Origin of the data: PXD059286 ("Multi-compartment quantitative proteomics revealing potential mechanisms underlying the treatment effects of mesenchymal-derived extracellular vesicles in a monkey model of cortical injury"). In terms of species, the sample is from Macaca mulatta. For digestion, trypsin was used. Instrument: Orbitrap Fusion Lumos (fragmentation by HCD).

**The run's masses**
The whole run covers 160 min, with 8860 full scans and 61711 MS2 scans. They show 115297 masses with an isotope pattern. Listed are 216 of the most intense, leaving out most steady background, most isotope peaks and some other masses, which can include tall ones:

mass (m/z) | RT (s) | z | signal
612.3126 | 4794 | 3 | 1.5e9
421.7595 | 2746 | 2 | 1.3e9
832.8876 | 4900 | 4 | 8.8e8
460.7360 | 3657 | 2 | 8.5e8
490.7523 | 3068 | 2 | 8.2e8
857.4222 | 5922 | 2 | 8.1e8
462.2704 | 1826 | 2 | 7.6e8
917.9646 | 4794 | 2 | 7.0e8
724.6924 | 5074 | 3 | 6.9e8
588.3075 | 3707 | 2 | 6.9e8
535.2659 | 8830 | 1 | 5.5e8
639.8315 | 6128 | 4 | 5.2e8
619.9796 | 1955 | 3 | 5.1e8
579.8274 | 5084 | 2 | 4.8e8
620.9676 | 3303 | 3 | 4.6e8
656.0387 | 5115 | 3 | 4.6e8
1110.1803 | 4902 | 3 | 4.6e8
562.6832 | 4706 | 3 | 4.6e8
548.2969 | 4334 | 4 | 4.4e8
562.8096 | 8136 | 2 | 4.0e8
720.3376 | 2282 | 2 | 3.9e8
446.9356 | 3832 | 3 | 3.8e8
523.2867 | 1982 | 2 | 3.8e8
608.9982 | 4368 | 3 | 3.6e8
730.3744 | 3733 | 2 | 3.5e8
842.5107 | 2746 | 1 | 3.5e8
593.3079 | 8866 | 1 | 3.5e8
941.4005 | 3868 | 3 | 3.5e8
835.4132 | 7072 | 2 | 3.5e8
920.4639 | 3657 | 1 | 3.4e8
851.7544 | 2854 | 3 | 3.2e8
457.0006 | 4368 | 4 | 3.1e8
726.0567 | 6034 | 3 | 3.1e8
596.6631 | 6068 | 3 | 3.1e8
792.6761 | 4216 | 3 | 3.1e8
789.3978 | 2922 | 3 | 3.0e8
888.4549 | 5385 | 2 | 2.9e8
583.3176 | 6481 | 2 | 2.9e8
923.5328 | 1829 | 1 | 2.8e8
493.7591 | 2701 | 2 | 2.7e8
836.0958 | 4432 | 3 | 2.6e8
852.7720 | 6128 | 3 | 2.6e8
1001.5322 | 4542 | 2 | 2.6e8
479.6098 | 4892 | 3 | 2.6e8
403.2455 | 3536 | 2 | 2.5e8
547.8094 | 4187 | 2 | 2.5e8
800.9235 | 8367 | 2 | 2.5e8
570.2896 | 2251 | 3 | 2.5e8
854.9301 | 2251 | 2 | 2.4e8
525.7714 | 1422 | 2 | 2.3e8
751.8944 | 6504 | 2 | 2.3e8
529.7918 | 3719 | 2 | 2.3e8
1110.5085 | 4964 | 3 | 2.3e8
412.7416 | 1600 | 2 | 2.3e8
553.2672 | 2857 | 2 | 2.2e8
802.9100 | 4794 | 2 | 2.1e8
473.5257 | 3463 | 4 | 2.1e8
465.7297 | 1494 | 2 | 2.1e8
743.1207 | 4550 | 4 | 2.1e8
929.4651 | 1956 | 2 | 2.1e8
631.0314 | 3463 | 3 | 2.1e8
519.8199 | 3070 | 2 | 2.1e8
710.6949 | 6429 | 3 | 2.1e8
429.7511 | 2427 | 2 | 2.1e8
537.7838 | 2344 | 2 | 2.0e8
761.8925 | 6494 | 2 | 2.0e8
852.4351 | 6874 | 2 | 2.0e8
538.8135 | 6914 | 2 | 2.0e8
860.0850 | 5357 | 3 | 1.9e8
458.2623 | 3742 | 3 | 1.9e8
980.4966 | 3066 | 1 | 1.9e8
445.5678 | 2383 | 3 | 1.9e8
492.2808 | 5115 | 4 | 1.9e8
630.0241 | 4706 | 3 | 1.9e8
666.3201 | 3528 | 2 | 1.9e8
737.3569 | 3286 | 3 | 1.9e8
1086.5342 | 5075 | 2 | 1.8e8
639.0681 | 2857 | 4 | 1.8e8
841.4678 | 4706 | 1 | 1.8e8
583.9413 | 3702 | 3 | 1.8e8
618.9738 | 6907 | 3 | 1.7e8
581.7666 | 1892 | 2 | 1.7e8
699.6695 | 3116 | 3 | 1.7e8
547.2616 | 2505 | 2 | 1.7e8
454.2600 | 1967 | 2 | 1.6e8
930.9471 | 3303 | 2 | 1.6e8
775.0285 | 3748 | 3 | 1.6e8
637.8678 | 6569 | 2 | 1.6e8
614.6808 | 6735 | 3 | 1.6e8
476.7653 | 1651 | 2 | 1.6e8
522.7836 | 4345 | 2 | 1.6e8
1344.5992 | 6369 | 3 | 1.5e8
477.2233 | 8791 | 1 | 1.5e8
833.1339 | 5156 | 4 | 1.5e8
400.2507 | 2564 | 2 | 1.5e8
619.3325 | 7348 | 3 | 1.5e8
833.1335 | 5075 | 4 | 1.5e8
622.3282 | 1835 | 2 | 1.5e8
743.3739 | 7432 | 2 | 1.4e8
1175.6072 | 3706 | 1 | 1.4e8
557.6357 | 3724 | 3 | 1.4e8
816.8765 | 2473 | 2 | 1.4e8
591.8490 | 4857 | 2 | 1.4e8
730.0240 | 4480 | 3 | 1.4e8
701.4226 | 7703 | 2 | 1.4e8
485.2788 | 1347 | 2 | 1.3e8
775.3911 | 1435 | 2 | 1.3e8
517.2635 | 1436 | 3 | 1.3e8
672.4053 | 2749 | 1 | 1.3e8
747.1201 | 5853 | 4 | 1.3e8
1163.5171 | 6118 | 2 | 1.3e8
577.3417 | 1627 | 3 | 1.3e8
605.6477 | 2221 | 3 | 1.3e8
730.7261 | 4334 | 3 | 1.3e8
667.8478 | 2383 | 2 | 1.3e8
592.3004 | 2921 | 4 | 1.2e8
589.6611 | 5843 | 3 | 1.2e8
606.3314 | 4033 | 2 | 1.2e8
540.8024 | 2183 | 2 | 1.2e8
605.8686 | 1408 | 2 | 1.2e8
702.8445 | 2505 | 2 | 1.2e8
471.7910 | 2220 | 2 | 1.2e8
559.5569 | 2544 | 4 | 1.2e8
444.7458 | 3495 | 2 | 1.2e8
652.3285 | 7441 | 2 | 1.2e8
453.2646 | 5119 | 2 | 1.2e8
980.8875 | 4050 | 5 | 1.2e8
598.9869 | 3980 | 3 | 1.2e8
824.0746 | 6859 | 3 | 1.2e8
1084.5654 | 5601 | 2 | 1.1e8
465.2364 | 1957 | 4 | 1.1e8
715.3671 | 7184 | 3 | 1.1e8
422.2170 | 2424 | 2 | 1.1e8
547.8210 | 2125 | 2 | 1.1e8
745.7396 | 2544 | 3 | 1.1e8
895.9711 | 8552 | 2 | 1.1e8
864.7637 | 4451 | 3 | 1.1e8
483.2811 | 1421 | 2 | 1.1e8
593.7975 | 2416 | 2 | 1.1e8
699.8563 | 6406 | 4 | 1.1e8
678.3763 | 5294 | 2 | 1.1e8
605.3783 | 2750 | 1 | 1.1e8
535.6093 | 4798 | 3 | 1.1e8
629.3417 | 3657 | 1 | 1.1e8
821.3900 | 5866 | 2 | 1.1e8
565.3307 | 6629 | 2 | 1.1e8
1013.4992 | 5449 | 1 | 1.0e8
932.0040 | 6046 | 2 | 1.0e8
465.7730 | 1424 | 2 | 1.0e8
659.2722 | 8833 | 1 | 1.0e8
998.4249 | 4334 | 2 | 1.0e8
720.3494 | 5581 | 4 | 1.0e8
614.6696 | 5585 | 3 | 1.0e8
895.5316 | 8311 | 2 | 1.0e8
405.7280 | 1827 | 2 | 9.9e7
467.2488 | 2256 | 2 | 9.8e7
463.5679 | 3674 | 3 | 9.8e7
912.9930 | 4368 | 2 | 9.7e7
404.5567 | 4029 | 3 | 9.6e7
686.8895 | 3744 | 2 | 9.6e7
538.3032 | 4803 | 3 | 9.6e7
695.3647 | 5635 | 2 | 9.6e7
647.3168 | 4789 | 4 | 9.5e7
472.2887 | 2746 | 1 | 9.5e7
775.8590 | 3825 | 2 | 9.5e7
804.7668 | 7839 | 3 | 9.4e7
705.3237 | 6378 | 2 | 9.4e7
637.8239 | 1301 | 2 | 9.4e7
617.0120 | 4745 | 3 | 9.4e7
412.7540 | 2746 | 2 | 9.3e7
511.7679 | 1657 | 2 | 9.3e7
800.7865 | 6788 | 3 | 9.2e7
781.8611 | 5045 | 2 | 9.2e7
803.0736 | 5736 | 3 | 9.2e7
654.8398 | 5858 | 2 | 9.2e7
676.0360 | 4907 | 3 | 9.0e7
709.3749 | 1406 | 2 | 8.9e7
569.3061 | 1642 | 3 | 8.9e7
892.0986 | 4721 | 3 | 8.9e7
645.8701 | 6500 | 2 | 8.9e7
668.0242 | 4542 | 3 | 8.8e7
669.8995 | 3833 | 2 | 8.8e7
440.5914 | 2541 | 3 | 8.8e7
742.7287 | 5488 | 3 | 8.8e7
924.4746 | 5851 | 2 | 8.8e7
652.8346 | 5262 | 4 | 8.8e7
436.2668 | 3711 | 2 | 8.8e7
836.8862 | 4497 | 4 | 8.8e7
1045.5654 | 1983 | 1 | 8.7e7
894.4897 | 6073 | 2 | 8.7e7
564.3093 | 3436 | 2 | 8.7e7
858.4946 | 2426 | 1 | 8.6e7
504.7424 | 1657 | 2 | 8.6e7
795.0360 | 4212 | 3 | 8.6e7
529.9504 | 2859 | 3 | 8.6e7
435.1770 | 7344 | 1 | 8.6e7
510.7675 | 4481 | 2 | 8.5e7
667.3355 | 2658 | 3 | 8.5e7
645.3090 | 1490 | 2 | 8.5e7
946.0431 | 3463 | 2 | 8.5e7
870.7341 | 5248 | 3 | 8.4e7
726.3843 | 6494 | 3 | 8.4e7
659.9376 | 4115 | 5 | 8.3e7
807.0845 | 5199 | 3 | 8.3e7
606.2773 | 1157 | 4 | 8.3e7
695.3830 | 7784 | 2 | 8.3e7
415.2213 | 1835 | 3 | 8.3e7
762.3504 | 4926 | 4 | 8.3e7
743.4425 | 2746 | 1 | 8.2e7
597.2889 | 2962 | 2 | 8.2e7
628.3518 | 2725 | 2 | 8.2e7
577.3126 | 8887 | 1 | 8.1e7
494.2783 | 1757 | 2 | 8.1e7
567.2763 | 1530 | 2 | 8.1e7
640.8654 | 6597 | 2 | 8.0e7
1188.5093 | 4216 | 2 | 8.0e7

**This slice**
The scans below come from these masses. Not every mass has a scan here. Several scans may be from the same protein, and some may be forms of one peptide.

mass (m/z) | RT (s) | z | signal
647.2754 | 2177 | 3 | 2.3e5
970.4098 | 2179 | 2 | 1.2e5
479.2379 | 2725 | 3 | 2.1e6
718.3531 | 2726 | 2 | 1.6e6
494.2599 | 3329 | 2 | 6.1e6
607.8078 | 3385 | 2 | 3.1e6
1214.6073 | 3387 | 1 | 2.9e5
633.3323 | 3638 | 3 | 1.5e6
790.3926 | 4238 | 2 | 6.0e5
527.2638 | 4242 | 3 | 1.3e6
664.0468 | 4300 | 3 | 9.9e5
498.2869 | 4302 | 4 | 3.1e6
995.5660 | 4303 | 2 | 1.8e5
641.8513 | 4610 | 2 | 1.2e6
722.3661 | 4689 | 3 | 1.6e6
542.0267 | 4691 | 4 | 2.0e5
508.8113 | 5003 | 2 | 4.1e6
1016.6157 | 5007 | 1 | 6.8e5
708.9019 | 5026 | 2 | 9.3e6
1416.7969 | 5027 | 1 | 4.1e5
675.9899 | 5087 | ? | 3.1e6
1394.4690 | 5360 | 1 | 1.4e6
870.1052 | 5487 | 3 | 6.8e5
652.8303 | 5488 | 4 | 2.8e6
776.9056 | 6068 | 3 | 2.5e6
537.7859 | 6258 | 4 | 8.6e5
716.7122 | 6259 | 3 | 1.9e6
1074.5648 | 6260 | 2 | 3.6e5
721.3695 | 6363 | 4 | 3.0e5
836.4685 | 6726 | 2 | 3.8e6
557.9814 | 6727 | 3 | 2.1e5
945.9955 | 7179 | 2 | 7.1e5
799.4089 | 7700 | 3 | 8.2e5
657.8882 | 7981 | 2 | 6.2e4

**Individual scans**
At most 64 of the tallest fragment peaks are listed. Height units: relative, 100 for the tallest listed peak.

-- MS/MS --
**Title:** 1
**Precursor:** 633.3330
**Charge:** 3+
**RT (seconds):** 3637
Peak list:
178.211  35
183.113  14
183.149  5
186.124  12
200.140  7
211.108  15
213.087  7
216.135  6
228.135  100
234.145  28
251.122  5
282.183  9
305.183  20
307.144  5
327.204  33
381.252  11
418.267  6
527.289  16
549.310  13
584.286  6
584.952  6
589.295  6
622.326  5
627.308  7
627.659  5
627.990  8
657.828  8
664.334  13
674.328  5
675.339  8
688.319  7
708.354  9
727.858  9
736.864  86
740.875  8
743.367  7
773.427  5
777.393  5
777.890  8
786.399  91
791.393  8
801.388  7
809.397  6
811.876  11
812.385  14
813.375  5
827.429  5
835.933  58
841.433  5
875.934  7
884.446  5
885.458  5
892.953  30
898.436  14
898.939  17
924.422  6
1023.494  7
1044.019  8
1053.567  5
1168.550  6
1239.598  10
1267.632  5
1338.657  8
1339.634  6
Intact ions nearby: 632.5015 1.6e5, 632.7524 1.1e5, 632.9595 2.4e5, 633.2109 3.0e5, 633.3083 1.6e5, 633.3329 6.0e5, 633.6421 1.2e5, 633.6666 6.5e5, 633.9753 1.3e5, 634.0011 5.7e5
Peak identities:
* 228.135 = b2
* 786.399 = y14(2+)
* 736.864 = y13(2+)
* 835.933 = y15(2+)
* 327.204 = b3
* 892.953 = y16(2+)
* 234.145 = y2
* 305.183 = y3
* 211.108 = b2-NH3
* 549.310 = y5
* 664.334 = y6
* 727.858 = y13-H2O(2+)
* 708.354 = y12(2+)
* 675.339 = b12(2+)
* 657.828 = y11(2+)
* 627.990 = precursor-NH3(3+)+i
* 777.890 = y14-NH3(2+)
* 200.140 = a2
* 589.295 = y10(2+)
* 418.267 = y4
* 216.135 = y2-H2O
* 777.393 = y14-H2O(2+)
* 884.446 = y16-NH3(2+)
* 627.659 = precursor-NH3(3+)
Best match: LNVVGTHRIEDDMLASK
Certainty: 99%
Runners-up: none found

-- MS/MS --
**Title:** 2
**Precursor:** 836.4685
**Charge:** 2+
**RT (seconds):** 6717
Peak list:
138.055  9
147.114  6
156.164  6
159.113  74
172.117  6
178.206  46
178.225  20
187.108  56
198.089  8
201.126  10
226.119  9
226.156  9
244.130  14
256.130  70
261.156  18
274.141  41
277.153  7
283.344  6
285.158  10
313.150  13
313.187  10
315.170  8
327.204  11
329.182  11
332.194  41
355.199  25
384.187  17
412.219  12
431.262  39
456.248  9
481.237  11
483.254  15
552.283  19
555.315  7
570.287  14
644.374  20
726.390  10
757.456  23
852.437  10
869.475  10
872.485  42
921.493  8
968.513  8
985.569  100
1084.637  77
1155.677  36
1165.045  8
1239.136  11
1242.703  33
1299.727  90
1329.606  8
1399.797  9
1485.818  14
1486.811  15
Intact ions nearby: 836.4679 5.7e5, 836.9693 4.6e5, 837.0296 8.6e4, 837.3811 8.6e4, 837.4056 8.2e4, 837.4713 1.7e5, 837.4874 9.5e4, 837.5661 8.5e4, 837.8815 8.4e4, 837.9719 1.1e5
Peak identities:
* 985.569 = y9
* 1299.727 = y13
* 1084.637 = y10
* 159.113 = a2
* 256.130 = b3-H2O
* 187.108 = b2
* 872.485 = y8
* 274.141 = b3
* 332.194 = y3
* 431.262 = y4
* 1155.677 = y11
* 1242.703 = y12
* 355.199 = b4-H2O
* 757.456 = y7
* 644.374 = y6
* 261.156 = y2
* 1486.811 = y15+i
* 244.130 = y2-NH3
* 1485.818 = y15
* 570.287 = b7-H2O
* 412.219 = b5-H2O
* 327.204 = internal-LNV
* 313.187 = internal-NVV
* 285.158 = internal-VAN
* 456.248 = internal-LDLN
* 315.170 = y3-NH3
* 147.114 = y1
Best match: SVSVGSAVLDLNVVANK
Certainty: 99%
Runners-up: none found

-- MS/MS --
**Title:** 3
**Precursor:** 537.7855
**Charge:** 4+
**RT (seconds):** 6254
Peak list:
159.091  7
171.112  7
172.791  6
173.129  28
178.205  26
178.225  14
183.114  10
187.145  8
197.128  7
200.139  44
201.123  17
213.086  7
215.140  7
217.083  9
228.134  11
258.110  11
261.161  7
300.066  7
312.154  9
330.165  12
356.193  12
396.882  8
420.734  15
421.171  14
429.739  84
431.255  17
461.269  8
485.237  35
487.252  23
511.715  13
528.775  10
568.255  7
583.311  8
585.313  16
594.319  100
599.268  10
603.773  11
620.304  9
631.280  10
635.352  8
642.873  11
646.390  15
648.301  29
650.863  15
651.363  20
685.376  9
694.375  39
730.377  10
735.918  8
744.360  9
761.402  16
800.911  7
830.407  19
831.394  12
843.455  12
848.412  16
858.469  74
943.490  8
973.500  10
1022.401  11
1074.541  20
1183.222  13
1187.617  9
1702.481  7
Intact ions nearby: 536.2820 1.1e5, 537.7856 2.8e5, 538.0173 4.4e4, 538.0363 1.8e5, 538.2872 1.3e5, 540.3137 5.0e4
Peak identities:
* 594.319 = y11(2+)
* 429.739 = y8(2+)
* 858.469 = y8
* 200.139 = a2
* 694.375 = y13(2+)
* 485.237 = b4
* 648.301 = b5
* 173.129 = internal-LS-CO
* 487.252 = y9(2+)
* 651.363 = y12(2+)+i
* 1074.541 = y10
* 830.407 = b7-H2O
* 201.123 = internal-LS
* 848.412 = b7
* 585.313 = y11-H2O(2+)
* 420.734 = y8-H2O(2+)
* 650.863 = y12(2+)
* 646.390 = y6
* 421.171 = internal-QEY
* 330.165 = internal-LTD
* 831.394 = b7-NH3
* 356.193 = b3
* 258.110 = internal-QE
* 228.134 = b2
* 528.775 = y10-H2O(2+)
* 973.500 = y9
* 631.280 = b5-NH3
* 183.114 = internal-LS-H2O
* 1187.617 = y11
* 744.360 = b6-NH3
* 620.304 = a5
* 685.376 = y13-H2O(2+)
* 217.083 = internal-TD
* 312.154 = internal-LTD-H2O
* 943.490 = b8-H2O
* 461.269 = y4
* 187.145 = internal-LT-CO
* 197.128 = y5(3+)
* 215.140 = internal-LT
* 213.086 = internal-DP
Best match: NIQEYLSILTDPDGKGKEK
Certainty: 99%
Runners-up: none found

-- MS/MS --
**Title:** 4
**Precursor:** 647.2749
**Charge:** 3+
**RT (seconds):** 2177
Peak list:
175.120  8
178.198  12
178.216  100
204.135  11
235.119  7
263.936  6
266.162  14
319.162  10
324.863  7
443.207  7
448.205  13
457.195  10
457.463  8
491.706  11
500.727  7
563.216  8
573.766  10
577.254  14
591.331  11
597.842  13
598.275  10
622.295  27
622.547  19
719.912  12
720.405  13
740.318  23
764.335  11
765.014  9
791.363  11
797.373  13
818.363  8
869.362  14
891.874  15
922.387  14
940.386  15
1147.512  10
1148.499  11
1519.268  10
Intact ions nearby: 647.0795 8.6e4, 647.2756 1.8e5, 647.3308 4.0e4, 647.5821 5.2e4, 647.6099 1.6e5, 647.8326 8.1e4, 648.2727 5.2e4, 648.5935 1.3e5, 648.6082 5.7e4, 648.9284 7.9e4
Peak identities:
* 740.318 = y6
* 940.386 = y8
* 922.387 = y8-H2O
* 577.254 = y5
* 869.362 = y7
* 448.205 = y4
* 204.135 = y2
* 491.706 = b9-H2O(2+)
* 319.162 = y3
* 457.195 = b8(2+)
* 500.727 = b9(2+)
Best match: GTFAHHDFSAEYEEDGK
Certainty: 99%
Runners-up: none found

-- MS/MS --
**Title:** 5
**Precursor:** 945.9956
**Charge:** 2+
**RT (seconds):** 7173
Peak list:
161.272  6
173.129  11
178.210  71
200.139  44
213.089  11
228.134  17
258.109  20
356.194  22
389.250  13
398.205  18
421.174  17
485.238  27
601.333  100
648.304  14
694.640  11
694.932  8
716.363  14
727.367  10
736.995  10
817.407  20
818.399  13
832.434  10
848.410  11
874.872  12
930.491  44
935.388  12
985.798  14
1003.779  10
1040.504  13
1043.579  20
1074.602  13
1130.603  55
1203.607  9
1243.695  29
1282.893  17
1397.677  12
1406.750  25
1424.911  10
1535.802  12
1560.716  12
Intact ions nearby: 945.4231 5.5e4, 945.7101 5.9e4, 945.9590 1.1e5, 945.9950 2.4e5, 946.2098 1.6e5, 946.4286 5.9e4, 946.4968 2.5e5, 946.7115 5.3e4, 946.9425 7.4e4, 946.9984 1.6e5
Compared with scan 3, this peptide measures about 257.14 Da lighter. The peaks in common include that scan's b2, b3, b4, b5 and b7. Moved by the same mass: that scan's y6 to 389.250 (y4 here), y8 to 601.333 (y6 here), y9 to 716.363 (y7 here), y10 to 817.407 (y8 here), y11 to 930.491 (y9 here).
Peak identities:
* 601.333 = y6
* 1130.603 = y11
* 930.491 = y9
* 200.139 = a2
* 1243.695 = y12
* 485.238 = b4
* 1406.750 = y13
* 356.194 = b3
* 258.109 = internal-QE
* 1043.579 = y10
* 817.407 = y8
* 398.205 = internal-PDGK
* 421.174 = internal-QEY
* 228.134 = b2
* 648.304 = b5
* 716.363 = y7
* 389.250 = y4
* 1535.802 = y14
* 848.410 = b7
* 213.089 = internal-DP
* 832.434 = y15(2+)
Best match: NIQEYLSILTDPDGKGK
Certainty: 99%
Runners-up: none found

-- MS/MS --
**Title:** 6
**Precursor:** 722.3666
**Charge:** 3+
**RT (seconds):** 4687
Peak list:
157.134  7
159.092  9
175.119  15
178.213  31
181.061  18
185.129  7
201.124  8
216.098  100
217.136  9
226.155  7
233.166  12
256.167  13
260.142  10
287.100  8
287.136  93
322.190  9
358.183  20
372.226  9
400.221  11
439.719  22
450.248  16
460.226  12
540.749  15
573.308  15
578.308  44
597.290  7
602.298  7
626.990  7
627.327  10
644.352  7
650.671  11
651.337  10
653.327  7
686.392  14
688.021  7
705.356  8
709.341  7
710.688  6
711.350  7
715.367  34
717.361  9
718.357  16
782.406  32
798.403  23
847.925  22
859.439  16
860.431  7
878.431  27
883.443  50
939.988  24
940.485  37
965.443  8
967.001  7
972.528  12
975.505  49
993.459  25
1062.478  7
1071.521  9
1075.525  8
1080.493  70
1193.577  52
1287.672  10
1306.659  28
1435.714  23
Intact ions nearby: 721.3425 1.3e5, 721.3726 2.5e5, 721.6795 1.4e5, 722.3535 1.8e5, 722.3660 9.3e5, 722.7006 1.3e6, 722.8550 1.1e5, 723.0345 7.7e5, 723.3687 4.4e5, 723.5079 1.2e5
Peak identities:
* 216.098 = b2
* 287.136 = b3
* 1080.493 = y8
* 1193.577 = y9
* 883.443 = y14(2+)
* 975.505 = y16(2+)
* 578.308 = y4
* 940.485 = y15(2+)+i
* 715.367 = y5
* 782.406 = y12(2+)
* 1306.659 = y10
* 878.431 = y6
* 993.459 = y7
* 939.988 = y15(2+)
* 1435.714 = y11
* 439.719 = y6(2+)
* 847.925 = y13(2+)
* 358.183 = y5(2+)
* 859.439 = b8
* 718.357 = y11(2+)
* 450.248 = y3
* 175.119 = y1
* 540.749 = y8(2+)
* 256.167 = internal-AIA
* 460.226 = internal-AMKE
* 972.528 = b9
* 400.221 = b4
* 650.671 = y16(3+)
* 627.327 = y15(3+)+i
* 260.142 = internal-MK
* 1287.672 = b12
* 717.361 = b13-NH3(2+)
* 322.190 = y2
* 372.226 = a4
* 201.124 = internal-IS
* 157.134 = internal-AI-CO
* 626.990 = y15(3+)
* 1062.478 = y8-H2O
* 597.290 = y9(2+)
* 602.298 = b6
* 185.129 = internal-AI
Best match: SQAIAMKEIISDYHQQFR
Certainty: 99%
Runners-up: none found

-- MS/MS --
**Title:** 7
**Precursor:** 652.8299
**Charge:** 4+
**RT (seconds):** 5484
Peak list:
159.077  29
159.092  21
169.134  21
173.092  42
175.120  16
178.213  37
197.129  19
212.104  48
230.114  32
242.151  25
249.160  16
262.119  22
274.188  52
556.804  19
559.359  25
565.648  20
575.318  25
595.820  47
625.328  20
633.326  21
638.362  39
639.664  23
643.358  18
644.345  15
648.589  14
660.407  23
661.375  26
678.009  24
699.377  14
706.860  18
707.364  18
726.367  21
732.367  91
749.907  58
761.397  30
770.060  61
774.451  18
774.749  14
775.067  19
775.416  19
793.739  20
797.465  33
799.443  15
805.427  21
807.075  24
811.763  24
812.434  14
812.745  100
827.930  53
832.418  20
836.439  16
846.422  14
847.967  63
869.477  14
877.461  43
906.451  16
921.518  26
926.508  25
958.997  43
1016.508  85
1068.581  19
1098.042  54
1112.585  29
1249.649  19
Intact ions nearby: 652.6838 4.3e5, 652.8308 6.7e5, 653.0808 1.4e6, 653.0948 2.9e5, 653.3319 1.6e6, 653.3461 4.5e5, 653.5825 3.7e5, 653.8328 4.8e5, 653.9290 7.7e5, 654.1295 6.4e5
Peak identities:
* 812.745 = y20(3+)
* 732.367 = y17(3+)
* 1016.508 = y16(2+)
* 770.060 = y18(3+)
* 1098.042 = y17(2+)
* 827.930 = y13(2+)
* 212.104 = b3-H2O
* 958.997 = y15(2+)
* 877.461 = y14(2+)
* 173.092 = b2
* 797.465 = y7
* 230.114 = b3
* 1112.585 = y9
* 159.077 = internal-TG
* 926.508 = y8
* 559.359 = y5
* 242.151 = internal-GAL
* 678.009 = y16(3+)
* 639.664 = y15(3+)
* 660.407 = y6
* 159.092 = immonium W
* 625.328 = y10(2+)
* 793.739 = y19(3+)
* 556.804 = y9(2+)
* 1249.649 = y10
* 707.364 = y11(2+)+i
* 706.860 = y11(2+)
* 175.120 = y1
* 846.422 = y21(3+)
Best match: ATGALYDYVNKYHWEHTGLTLR
Certainty: 99%
Runners-up: none found

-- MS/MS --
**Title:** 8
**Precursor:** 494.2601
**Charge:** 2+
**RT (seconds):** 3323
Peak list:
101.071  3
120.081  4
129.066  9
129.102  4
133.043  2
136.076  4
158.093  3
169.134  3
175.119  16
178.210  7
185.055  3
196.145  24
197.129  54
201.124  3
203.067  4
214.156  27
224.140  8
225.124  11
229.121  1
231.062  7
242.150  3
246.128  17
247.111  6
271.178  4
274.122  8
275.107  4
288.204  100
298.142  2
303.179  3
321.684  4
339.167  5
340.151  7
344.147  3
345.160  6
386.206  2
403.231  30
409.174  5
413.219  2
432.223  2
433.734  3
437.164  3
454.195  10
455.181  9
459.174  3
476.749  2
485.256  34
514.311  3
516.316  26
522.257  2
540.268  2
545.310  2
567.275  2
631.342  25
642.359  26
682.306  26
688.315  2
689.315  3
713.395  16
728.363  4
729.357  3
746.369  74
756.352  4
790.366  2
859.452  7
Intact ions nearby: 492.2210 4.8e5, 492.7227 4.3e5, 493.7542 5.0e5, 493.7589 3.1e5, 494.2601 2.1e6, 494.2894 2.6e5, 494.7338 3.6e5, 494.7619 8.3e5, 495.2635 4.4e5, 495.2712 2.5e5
Peak identities:
* 288.204 = y2
* 746.369 = y6
* 485.256 = precursor-H2O(2+)
* 403.231 = y3
* 214.156 = a2
* 682.306 = b6-H2O
* 516.316 = y4
* 631.342 = y5
* 175.119 = y1
* 225.124 = b2-NH3
* 454.195 = b4-H2O
* 455.181 = b4-NH3
* 224.140 = b2-H2O
* 340.151 = b3-NH3
* 231.062 = internal-DD
* 859.452 = y7
* 339.167 = b3-H2O
* 728.363 = y6-H2O
* 203.067 = internal-DD-CO
* 271.178 = y2-NH3
* 344.147 = internal-IDD
* 101.071 = a1
* 201.124 = internal-ID-CO
* 158.093 = y1-NH3
* 242.150 = b2
* 459.174 = internal-DDID
* 567.275 = b5-H2O
* 386.206 = y3-NH3
* 229.121 = internal-ID
Best match: QIDDIDLR
Certainty: 99%
Runners-up: none found

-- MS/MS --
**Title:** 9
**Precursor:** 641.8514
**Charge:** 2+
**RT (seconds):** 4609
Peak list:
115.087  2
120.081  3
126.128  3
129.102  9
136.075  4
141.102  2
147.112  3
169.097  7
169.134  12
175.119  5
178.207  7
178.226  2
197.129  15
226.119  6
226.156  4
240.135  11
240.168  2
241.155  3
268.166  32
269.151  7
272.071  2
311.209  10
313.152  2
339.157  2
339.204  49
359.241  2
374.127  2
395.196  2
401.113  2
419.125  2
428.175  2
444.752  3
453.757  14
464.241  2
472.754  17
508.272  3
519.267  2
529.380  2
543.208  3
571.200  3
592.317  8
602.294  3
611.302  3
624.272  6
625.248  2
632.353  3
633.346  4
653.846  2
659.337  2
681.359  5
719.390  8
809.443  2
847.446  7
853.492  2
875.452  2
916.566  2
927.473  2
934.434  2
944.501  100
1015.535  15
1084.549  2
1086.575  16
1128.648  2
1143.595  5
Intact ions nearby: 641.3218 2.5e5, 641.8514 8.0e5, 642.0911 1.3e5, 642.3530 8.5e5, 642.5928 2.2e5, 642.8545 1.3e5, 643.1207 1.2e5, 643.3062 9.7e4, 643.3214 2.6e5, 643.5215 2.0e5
Peak identities: no ion series assigned
Best match: unidentified

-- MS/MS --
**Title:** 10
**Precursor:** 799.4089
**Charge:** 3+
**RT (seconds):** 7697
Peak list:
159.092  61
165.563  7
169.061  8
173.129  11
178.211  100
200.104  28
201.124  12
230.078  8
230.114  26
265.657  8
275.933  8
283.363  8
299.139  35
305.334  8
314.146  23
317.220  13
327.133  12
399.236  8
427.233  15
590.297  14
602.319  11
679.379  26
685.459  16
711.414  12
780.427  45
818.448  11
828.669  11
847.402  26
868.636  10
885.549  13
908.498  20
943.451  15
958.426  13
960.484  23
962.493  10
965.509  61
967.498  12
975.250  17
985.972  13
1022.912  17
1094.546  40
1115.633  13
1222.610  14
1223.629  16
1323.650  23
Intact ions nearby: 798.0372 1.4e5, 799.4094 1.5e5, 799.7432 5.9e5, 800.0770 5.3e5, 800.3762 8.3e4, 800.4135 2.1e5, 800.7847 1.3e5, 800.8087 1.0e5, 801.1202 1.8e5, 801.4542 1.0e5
Peak identities:
* 965.509 = y9
* 780.427 = y7
* 1094.546 = y10
* 200.104 = b2
* 847.402 = b7
* 679.379 = y6
* 230.114 = internal-TQ
* 960.484 = b8
* 1323.650 = y12
* 314.146 = b3
* 908.498 = y8
* 943.451 = b8-NH3
* 427.233 = b4
* 590.297 = b5
* 1222.610 = y11
* 317.220 = y3
* 399.236 = a4
Best match: AQNLYQELLTQEGQTSFQGLK
Certainty: 99%
Runners-up: none found

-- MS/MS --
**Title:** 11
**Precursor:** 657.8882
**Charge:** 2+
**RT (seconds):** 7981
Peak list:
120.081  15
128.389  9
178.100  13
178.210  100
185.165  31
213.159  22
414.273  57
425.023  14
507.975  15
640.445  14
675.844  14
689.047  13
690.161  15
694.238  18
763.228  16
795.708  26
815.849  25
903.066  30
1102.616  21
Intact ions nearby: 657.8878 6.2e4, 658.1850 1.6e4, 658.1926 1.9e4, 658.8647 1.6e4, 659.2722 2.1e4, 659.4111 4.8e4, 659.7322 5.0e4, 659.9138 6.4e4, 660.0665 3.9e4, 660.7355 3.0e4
Peak identities:
* 414.273 = y4
* 185.165 = a2
* 213.159 = b2
* 1102.616 = y10
* 120.081 = immonium F
* 640.445 = y6
Best match: VLADEFIIPGLK
Certainty: 90%
Runners-up: none found

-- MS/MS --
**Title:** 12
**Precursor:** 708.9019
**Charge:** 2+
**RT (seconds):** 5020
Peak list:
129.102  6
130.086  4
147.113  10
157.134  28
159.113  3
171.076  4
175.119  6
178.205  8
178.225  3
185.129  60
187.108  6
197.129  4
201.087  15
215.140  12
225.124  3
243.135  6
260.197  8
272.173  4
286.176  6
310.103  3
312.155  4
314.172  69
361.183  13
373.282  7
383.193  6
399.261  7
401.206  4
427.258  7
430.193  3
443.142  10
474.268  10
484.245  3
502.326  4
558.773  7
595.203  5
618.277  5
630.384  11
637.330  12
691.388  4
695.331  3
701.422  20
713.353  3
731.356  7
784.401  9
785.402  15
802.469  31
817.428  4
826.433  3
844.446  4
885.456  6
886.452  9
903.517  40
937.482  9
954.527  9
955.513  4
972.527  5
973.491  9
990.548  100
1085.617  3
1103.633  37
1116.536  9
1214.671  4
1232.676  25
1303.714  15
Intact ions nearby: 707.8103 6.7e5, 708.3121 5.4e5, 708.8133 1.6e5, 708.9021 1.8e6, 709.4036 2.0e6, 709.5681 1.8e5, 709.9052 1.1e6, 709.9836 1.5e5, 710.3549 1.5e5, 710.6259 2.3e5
Peak identities:
* 990.548 = y9
* 314.172 = b3
* 185.129 = b2
* 903.517 = y8
* 1103.633 = y10
* 802.469 = y7
* 157.134 = a2
* 1232.676 = y11
* 701.422 = y6
* 1303.714 = y12
* 201.087 = internal-AE
* 215.140 = internal-EL-CO
* 630.384 = y5
* 147.113 = y1
* 260.197 = y2
* 373.282 = y3
* 427.258 = b4
* 399.261 = a4
* 129.102 = y1-H2O
* 243.135 = internal-EL
* 286.176 = a3
* 401.206 = internal-AELS
* 130.086 = y1-NH3
* 502.326 = y4
* 1214.671 = y11-H2O
* 1085.617 = y10-H2O
* 430.193 = internal-TAQE
* 225.124 = internal-EL-H2O
Best match: IAELSTTAQEIIK
Certainty: 99%
Runners-up: none found

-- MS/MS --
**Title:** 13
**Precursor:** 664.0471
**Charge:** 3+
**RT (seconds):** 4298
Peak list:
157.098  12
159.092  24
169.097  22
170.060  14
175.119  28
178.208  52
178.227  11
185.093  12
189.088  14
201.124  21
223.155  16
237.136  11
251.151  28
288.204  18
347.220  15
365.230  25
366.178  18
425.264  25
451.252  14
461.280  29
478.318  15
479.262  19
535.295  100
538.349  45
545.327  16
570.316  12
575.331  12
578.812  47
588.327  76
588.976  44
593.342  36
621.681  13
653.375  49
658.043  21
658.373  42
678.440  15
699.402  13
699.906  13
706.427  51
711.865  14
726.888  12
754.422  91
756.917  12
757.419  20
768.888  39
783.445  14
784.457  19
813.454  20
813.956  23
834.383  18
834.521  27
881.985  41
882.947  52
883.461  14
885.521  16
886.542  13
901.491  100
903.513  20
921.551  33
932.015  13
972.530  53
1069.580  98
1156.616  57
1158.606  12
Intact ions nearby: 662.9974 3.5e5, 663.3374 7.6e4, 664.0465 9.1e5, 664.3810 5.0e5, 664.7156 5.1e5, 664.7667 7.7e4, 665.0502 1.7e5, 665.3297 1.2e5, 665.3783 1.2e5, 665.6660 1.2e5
Peak identities:
* 901.491 = y7
* 535.295 = y9(2+)
* 1069.580 = y9
* 754.422 = y6
* 588.327 = y15(3+)
* 1156.616 = y10
* 972.530 = y8
* 706.427 = b6
* 653.375 = y5
* 578.812 = y10(2+)
* 538.349 = y4
* 658.373 = precursor-NH3(3+)
* 881.985 = y15(2+)
* 593.342 = b5
* 921.551 = b8
* 461.280 = b8(2+)
* 175.119 = y1
* 251.151 = internal-HL
* 834.521 = b7
* 365.230 = b3
* 425.264 = y3
* 813.956 = y14(2+)+i
* 169.097 = internal-PA
* 658.043 = precursor-H2O(3+)
* 813.454 = y14(2+)
* 757.419 = y13(2+)+i
* 479.262 = internal-HLDI
* 366.178 = internal-HLD
* 288.204 = y2
* 223.155 = internal-HL-CO
* 545.327 = b10(2+)
* 347.220 = b3-H2O
* 478.318 = b4
* 783.445 = b14(2+)
* 451.252 = y7(2+)
* 699.906 = y12(2+)+i
* 699.402 = y12(2+)
* 575.331 = b5-H2O
* 756.917 = y13(2+)
* 185.093 = internal-SP
* 157.098 = internal-SP-CO
* 237.136 = internal-VH
Best match: KVHLDIKSPAFTDLHLR
Certainty: 99%
Runners-up: none found

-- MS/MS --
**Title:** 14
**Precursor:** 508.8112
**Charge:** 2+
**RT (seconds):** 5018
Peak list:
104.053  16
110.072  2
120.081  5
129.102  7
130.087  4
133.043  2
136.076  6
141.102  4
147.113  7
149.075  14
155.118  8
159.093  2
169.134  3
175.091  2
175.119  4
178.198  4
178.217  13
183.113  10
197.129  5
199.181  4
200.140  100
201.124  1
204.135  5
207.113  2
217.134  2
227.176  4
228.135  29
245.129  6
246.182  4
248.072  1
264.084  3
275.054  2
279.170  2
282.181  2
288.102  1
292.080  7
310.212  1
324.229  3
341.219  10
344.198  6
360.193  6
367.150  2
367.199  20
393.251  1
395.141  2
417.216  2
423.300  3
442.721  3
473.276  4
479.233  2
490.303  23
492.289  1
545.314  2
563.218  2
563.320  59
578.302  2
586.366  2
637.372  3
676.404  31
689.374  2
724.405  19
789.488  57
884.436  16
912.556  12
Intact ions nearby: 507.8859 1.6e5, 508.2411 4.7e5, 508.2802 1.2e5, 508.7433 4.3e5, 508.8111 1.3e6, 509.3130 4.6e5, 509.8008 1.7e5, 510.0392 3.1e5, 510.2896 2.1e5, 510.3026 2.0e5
Peak identities:
* 200.140 = a2
* 563.320 = y5
* 789.488 = y7
* 676.404 = y6
* 228.135 = b2
* 367.199 = y3
* 341.219 = b3
* 147.113 = y1
* 129.102 = y1-H2O
* 360.193 = internal-PVY
* 136.076 = immonium Y
* 197.129 = internal-PV
* 204.135 = y2
* 227.176 = internal-II
* 199.181 = internal-II-CO
* 473.276 = internal-LPVY
* 130.087 = y1-NH3
* 169.134 = internal-PV-CO
* 423.300 = internal-ILPV
* 324.229 = internal-ILP
* 417.216 = internal-PVYG
* 310.212 = internal-LPV
Best match: NIILPVYGK
Certainty: 99%
Runners-up: none found
Probably mixed in: MC[+57.0215]SFPFVK (2+), giving y2 246.182, b2 292.080, y3 393.251, y4 490.303, y5 637.372, y6 724.405, y7 884.436

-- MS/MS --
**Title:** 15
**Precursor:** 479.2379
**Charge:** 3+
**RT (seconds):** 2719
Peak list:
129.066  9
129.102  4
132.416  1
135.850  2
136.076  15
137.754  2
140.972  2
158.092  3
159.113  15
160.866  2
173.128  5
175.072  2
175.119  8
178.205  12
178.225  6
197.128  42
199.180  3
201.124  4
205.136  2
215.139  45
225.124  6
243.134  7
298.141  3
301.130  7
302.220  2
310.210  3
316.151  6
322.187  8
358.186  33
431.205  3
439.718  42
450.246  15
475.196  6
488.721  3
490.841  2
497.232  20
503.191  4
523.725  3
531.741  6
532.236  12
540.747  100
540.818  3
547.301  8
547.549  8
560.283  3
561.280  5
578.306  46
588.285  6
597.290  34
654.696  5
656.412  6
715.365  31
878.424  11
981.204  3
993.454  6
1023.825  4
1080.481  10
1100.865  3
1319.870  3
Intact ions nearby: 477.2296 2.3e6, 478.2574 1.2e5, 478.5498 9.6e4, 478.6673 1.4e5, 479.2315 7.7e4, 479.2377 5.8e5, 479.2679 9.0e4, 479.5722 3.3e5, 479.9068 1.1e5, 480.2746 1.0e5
Against scan 6, the neutral mass is about 729.39 Da lighter. The peaks in common include scan 6's y5, y5(2+), y6, y6(2+), y7, y8, y8(2+) and y9(2+). Moved by the same mass: scan 6's b9 to 243.134 (b2 here).
Peak identities:
* 540.747 = y8(2+)
* 578.306 = y4
* 215.139 = a2
* 439.718 = y6(2+)
* 597.290 = y9(2+)
* 358.186 = y5(2+)
* 715.365 = y5
* 497.232 = y7(2+)
* 136.076 = immonium Y
* 450.246 = y3
* 532.236 = y8-NH3(2+)
* 878.424 = y6
* 1080.481 = y8
* 175.119 = y1
* 322.187 = y2
* 301.130 = internal-YH
* 243.134 = b2
* 588.285 = y9-H2O(2+)
* 531.741 = y8-H2O(2+)
* 316.151 = internal-ISD
* 225.124 = b2-H2O
* 993.454 = y7
* 173.128 = internal-IS-CO
* 561.280 = y4-NH3
* 503.191 = internal-SDYH
* 201.124 = internal-IS
* 298.141 = internal-ISD-H2O
* 431.205 = y6-NH3(2+)
* 158.092 = y1-NH3
* 488.721 = y7-NH3(2+)
Best match: EIISDYHQQFR
Certainty: 99%
Runners-up: none found

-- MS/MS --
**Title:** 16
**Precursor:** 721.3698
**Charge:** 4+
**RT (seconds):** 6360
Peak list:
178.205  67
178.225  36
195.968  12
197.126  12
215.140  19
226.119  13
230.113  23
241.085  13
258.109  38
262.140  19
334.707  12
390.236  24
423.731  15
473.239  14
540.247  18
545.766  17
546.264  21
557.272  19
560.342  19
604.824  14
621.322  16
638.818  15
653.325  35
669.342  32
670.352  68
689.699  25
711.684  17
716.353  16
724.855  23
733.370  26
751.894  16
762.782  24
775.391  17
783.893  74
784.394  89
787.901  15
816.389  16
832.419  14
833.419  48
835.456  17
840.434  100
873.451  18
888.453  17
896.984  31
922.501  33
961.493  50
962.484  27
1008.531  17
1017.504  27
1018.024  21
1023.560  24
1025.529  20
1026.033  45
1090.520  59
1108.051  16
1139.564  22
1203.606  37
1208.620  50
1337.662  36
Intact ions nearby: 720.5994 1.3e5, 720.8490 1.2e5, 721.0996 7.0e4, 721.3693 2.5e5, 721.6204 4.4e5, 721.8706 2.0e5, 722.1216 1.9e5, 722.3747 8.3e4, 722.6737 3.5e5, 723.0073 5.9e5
Peak identities:
* 840.434 = y15(2+)
* 784.394 = y14(2+)+i
* 783.893 = y14(2+)
* 670.352 = b6
* 1090.520 = b9
* 961.493 = y17(2+)
* 1208.620 = y11
* 833.419 = b7
* 1026.033 = y18(2+)+i
* 258.109 = internal-QE
* 1203.606 = b10
* 1337.662 = y12
* 653.325 = b6-NH3
* 922.501 = y8
* 669.342 = y12(2+)
* 896.984 = y16(2+)
* 733.370 = y13(2+)
* 390.236 = y3
* 1023.560 = y9
* 230.113 = internal-TQ
* 724.855 = y13-NH3(2+)
* 546.264 = b9(2+)+i
* 1025.529 = y18(2+)
* 215.140 = internal-LT
* 560.342 = y5
* 557.272 = b5
* 262.140 = y2
* 540.247 = b5-NH3
* 545.766 = b9(2+)
* 775.391 = y14-NH3(2+)
* 888.453 = y16-NH3(2+)
* 816.389 = b7-NH3
* 604.824 = y11(2+)
* 226.119 = b2-H2O
Best match: DKAQNLYQELLTQEGQTSFQGLKDK
Certainty: 98%
Runners-up: none found

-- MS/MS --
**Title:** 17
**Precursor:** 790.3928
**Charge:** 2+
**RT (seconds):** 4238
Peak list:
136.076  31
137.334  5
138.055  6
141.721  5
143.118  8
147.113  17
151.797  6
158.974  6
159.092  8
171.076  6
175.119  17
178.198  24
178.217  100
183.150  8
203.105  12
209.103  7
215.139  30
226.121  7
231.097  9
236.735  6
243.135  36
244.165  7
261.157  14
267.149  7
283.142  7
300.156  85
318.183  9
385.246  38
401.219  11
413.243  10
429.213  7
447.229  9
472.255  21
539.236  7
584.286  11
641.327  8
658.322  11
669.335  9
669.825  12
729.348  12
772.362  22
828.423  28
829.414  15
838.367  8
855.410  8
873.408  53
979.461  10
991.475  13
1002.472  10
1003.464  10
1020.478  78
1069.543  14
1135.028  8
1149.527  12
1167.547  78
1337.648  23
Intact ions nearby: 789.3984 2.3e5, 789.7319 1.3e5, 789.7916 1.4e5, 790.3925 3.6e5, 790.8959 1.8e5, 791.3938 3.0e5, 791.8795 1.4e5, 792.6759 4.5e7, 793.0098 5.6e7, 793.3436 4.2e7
Peak identities:
* 300.156 = b3
* 1167.547 = y10
* 1020.478 = y9
* 873.408 = y8
* 385.246 = a4
* 243.135 = b2
* 215.139 = a2
* 1337.648 = y12
* 772.362 = y7
* 472.255 = y4
* 147.113 = y1
* 1149.527 = y10-H2O
* 584.286 = y10(2+)
* 658.322 = y6
* 413.243 = b4
* 1003.464 = y9-NH3
* 1002.472 = y9-H2O
* 447.229 = internal-EGLF
* 318.183 = internal-GLF
* 669.335 = y12(2+)
* 855.410 = y8-H2O
Best match: LEGLFFTNGEHTSK
Certainty: 99%
Runners-up: none found

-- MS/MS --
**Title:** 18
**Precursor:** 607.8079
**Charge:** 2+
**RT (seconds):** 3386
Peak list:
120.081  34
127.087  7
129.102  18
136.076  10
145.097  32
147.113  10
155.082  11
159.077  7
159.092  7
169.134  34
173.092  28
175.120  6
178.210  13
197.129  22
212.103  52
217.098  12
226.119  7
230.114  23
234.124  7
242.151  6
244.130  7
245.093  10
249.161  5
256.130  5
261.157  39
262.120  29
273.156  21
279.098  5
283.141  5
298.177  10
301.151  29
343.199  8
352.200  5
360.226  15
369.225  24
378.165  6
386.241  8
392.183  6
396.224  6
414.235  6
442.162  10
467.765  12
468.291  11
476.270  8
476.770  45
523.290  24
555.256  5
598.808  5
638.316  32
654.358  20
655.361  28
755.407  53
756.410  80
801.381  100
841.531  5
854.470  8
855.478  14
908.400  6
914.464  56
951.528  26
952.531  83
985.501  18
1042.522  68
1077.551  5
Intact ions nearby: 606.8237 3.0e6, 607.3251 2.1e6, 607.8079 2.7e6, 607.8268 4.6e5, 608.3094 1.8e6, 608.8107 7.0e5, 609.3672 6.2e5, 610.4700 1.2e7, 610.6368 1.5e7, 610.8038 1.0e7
Peak identities:
* 801.381 = y6
* 1042.522 = y9
* 914.464 = y7
* 212.103 = b3-H2O
* 261.157 = y2
* 145.097 = a2
* 638.316 = y5
* 301.151 = b4
* 173.092 = b2
* 523.290 = y4
* 230.114 = b3
* 273.156 = a4
* 129.102 = y1-H2O
* 985.501 = y8
* 360.226 = y3
* 155.082 = b2-H2O
* 442.162 = internal-YDY
* 147.113 = y1
* 136.076 = immonium Y
* 386.241 = a5
* 343.199 = y3-NH3
* 244.130 = y2-NH3
* 159.077 = internal-TG
* 242.151 = internal-GAL
* 414.235 = b5
* 392.183 = internal-LYD
* 378.165 = internal-DYV
* 396.224 = b5-H2O
* 598.808 = precursor-H2O(2+)
* 279.098 = internal-YD
* 283.141 = b4-H2O
Best match: ATGALYDYVNK
Certainty: 99%
Runners-up: none found
Probably mixed in: FNPVTGEVPPR (2+), giving y1 175.120, b2 262.120, y3 369.225, y4 468.291, y6 654.358, y7 755.407, y8 854.470, y9 951.528

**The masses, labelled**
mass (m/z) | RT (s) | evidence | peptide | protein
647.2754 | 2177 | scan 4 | GTFAHHDFSAEYEEDGK | APOB
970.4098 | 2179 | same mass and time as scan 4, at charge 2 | GTFAHHDFSAEYEEDGK | APOB
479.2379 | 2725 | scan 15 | EIISDYHQQFR | APOB
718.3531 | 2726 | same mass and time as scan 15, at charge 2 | EIISDYHQQFR | APOB
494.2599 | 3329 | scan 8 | QIDDIDLR | APOB
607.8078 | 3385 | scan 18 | ATGALYDYVNK | APOB
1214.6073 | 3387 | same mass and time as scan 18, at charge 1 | ATGALYDYVNK | APOB
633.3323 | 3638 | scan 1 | LNVVGTHRIEDDMLASK | APOB
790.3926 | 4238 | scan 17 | LEGLFFTNGEHTSK | APOB
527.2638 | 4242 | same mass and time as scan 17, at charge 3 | LEGLFFTNGEHTSK | APOB
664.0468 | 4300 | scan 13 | KVHLDIKSPAFTDLHLR | APOB
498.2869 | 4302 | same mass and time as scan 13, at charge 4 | KVHLDIKSPAFTDLHLR | APOB
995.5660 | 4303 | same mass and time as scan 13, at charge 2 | KVHLDIKSPAFTDLHLR | APOB
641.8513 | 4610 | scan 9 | not assigned | -
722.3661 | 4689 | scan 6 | SQAIAMKEIISDYHQQFR | APOB
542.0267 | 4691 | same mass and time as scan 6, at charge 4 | SQAIAMKEIISDYHQQFR | APOB
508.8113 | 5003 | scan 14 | NIILPVYGK | APOB
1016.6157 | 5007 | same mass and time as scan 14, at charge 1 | NIILPVYGK | APOB
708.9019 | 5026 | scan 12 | IAELSTTAQEIIK | APOB
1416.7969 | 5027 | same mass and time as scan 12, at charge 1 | IAELSTTAQEIIK | APOB
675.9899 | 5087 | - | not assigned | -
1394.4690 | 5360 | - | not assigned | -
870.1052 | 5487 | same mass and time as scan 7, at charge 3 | ATGALYDYVNKYHWEHTGLTLR | APOB
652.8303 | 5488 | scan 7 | ATGALYDYVNKYHWEHTGLTLR | APOB
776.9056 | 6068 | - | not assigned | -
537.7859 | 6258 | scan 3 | NIQEYLSILTDPDGKGKEK | APOB
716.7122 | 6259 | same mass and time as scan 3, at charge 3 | NIQEYLSILTDPDGKGKEK | APOB
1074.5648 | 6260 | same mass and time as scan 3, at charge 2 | NIQEYLSILTDPDGKGKEK | APOB
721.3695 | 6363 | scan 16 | DKAQNLYQELLTQEGQTSFQGLKDK | APOB
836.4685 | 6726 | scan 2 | SVSVGSAVLDLNVVANK | APOB
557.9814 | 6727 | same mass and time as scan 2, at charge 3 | SVSVGSAVLDLNVVANK | APOB
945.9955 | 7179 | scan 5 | NIQEYLSILTDPDGKGK | APOB
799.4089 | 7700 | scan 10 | AQNLYQELLTQEGQTSFQGLK | APOB
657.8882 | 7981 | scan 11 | VLADEFIIPGLK | APOB

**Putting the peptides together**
- Scans 1, 2, 3, 4, 5, 6, 7, 8, 10, 11, 12, 13, 14, 15, 16, 17 and 18: 17 peptides of Apolipoprotein B-100 (APOB, F7CEU1). These scans cover residues 3569-3582, 3670-3678, 3721-3732, 3826-3842, 3924-3940, 3943-3959, 3969-3985, 4069-4090, 4114-4121, 4138-4162 and 4439-4488 of its 4555 residues.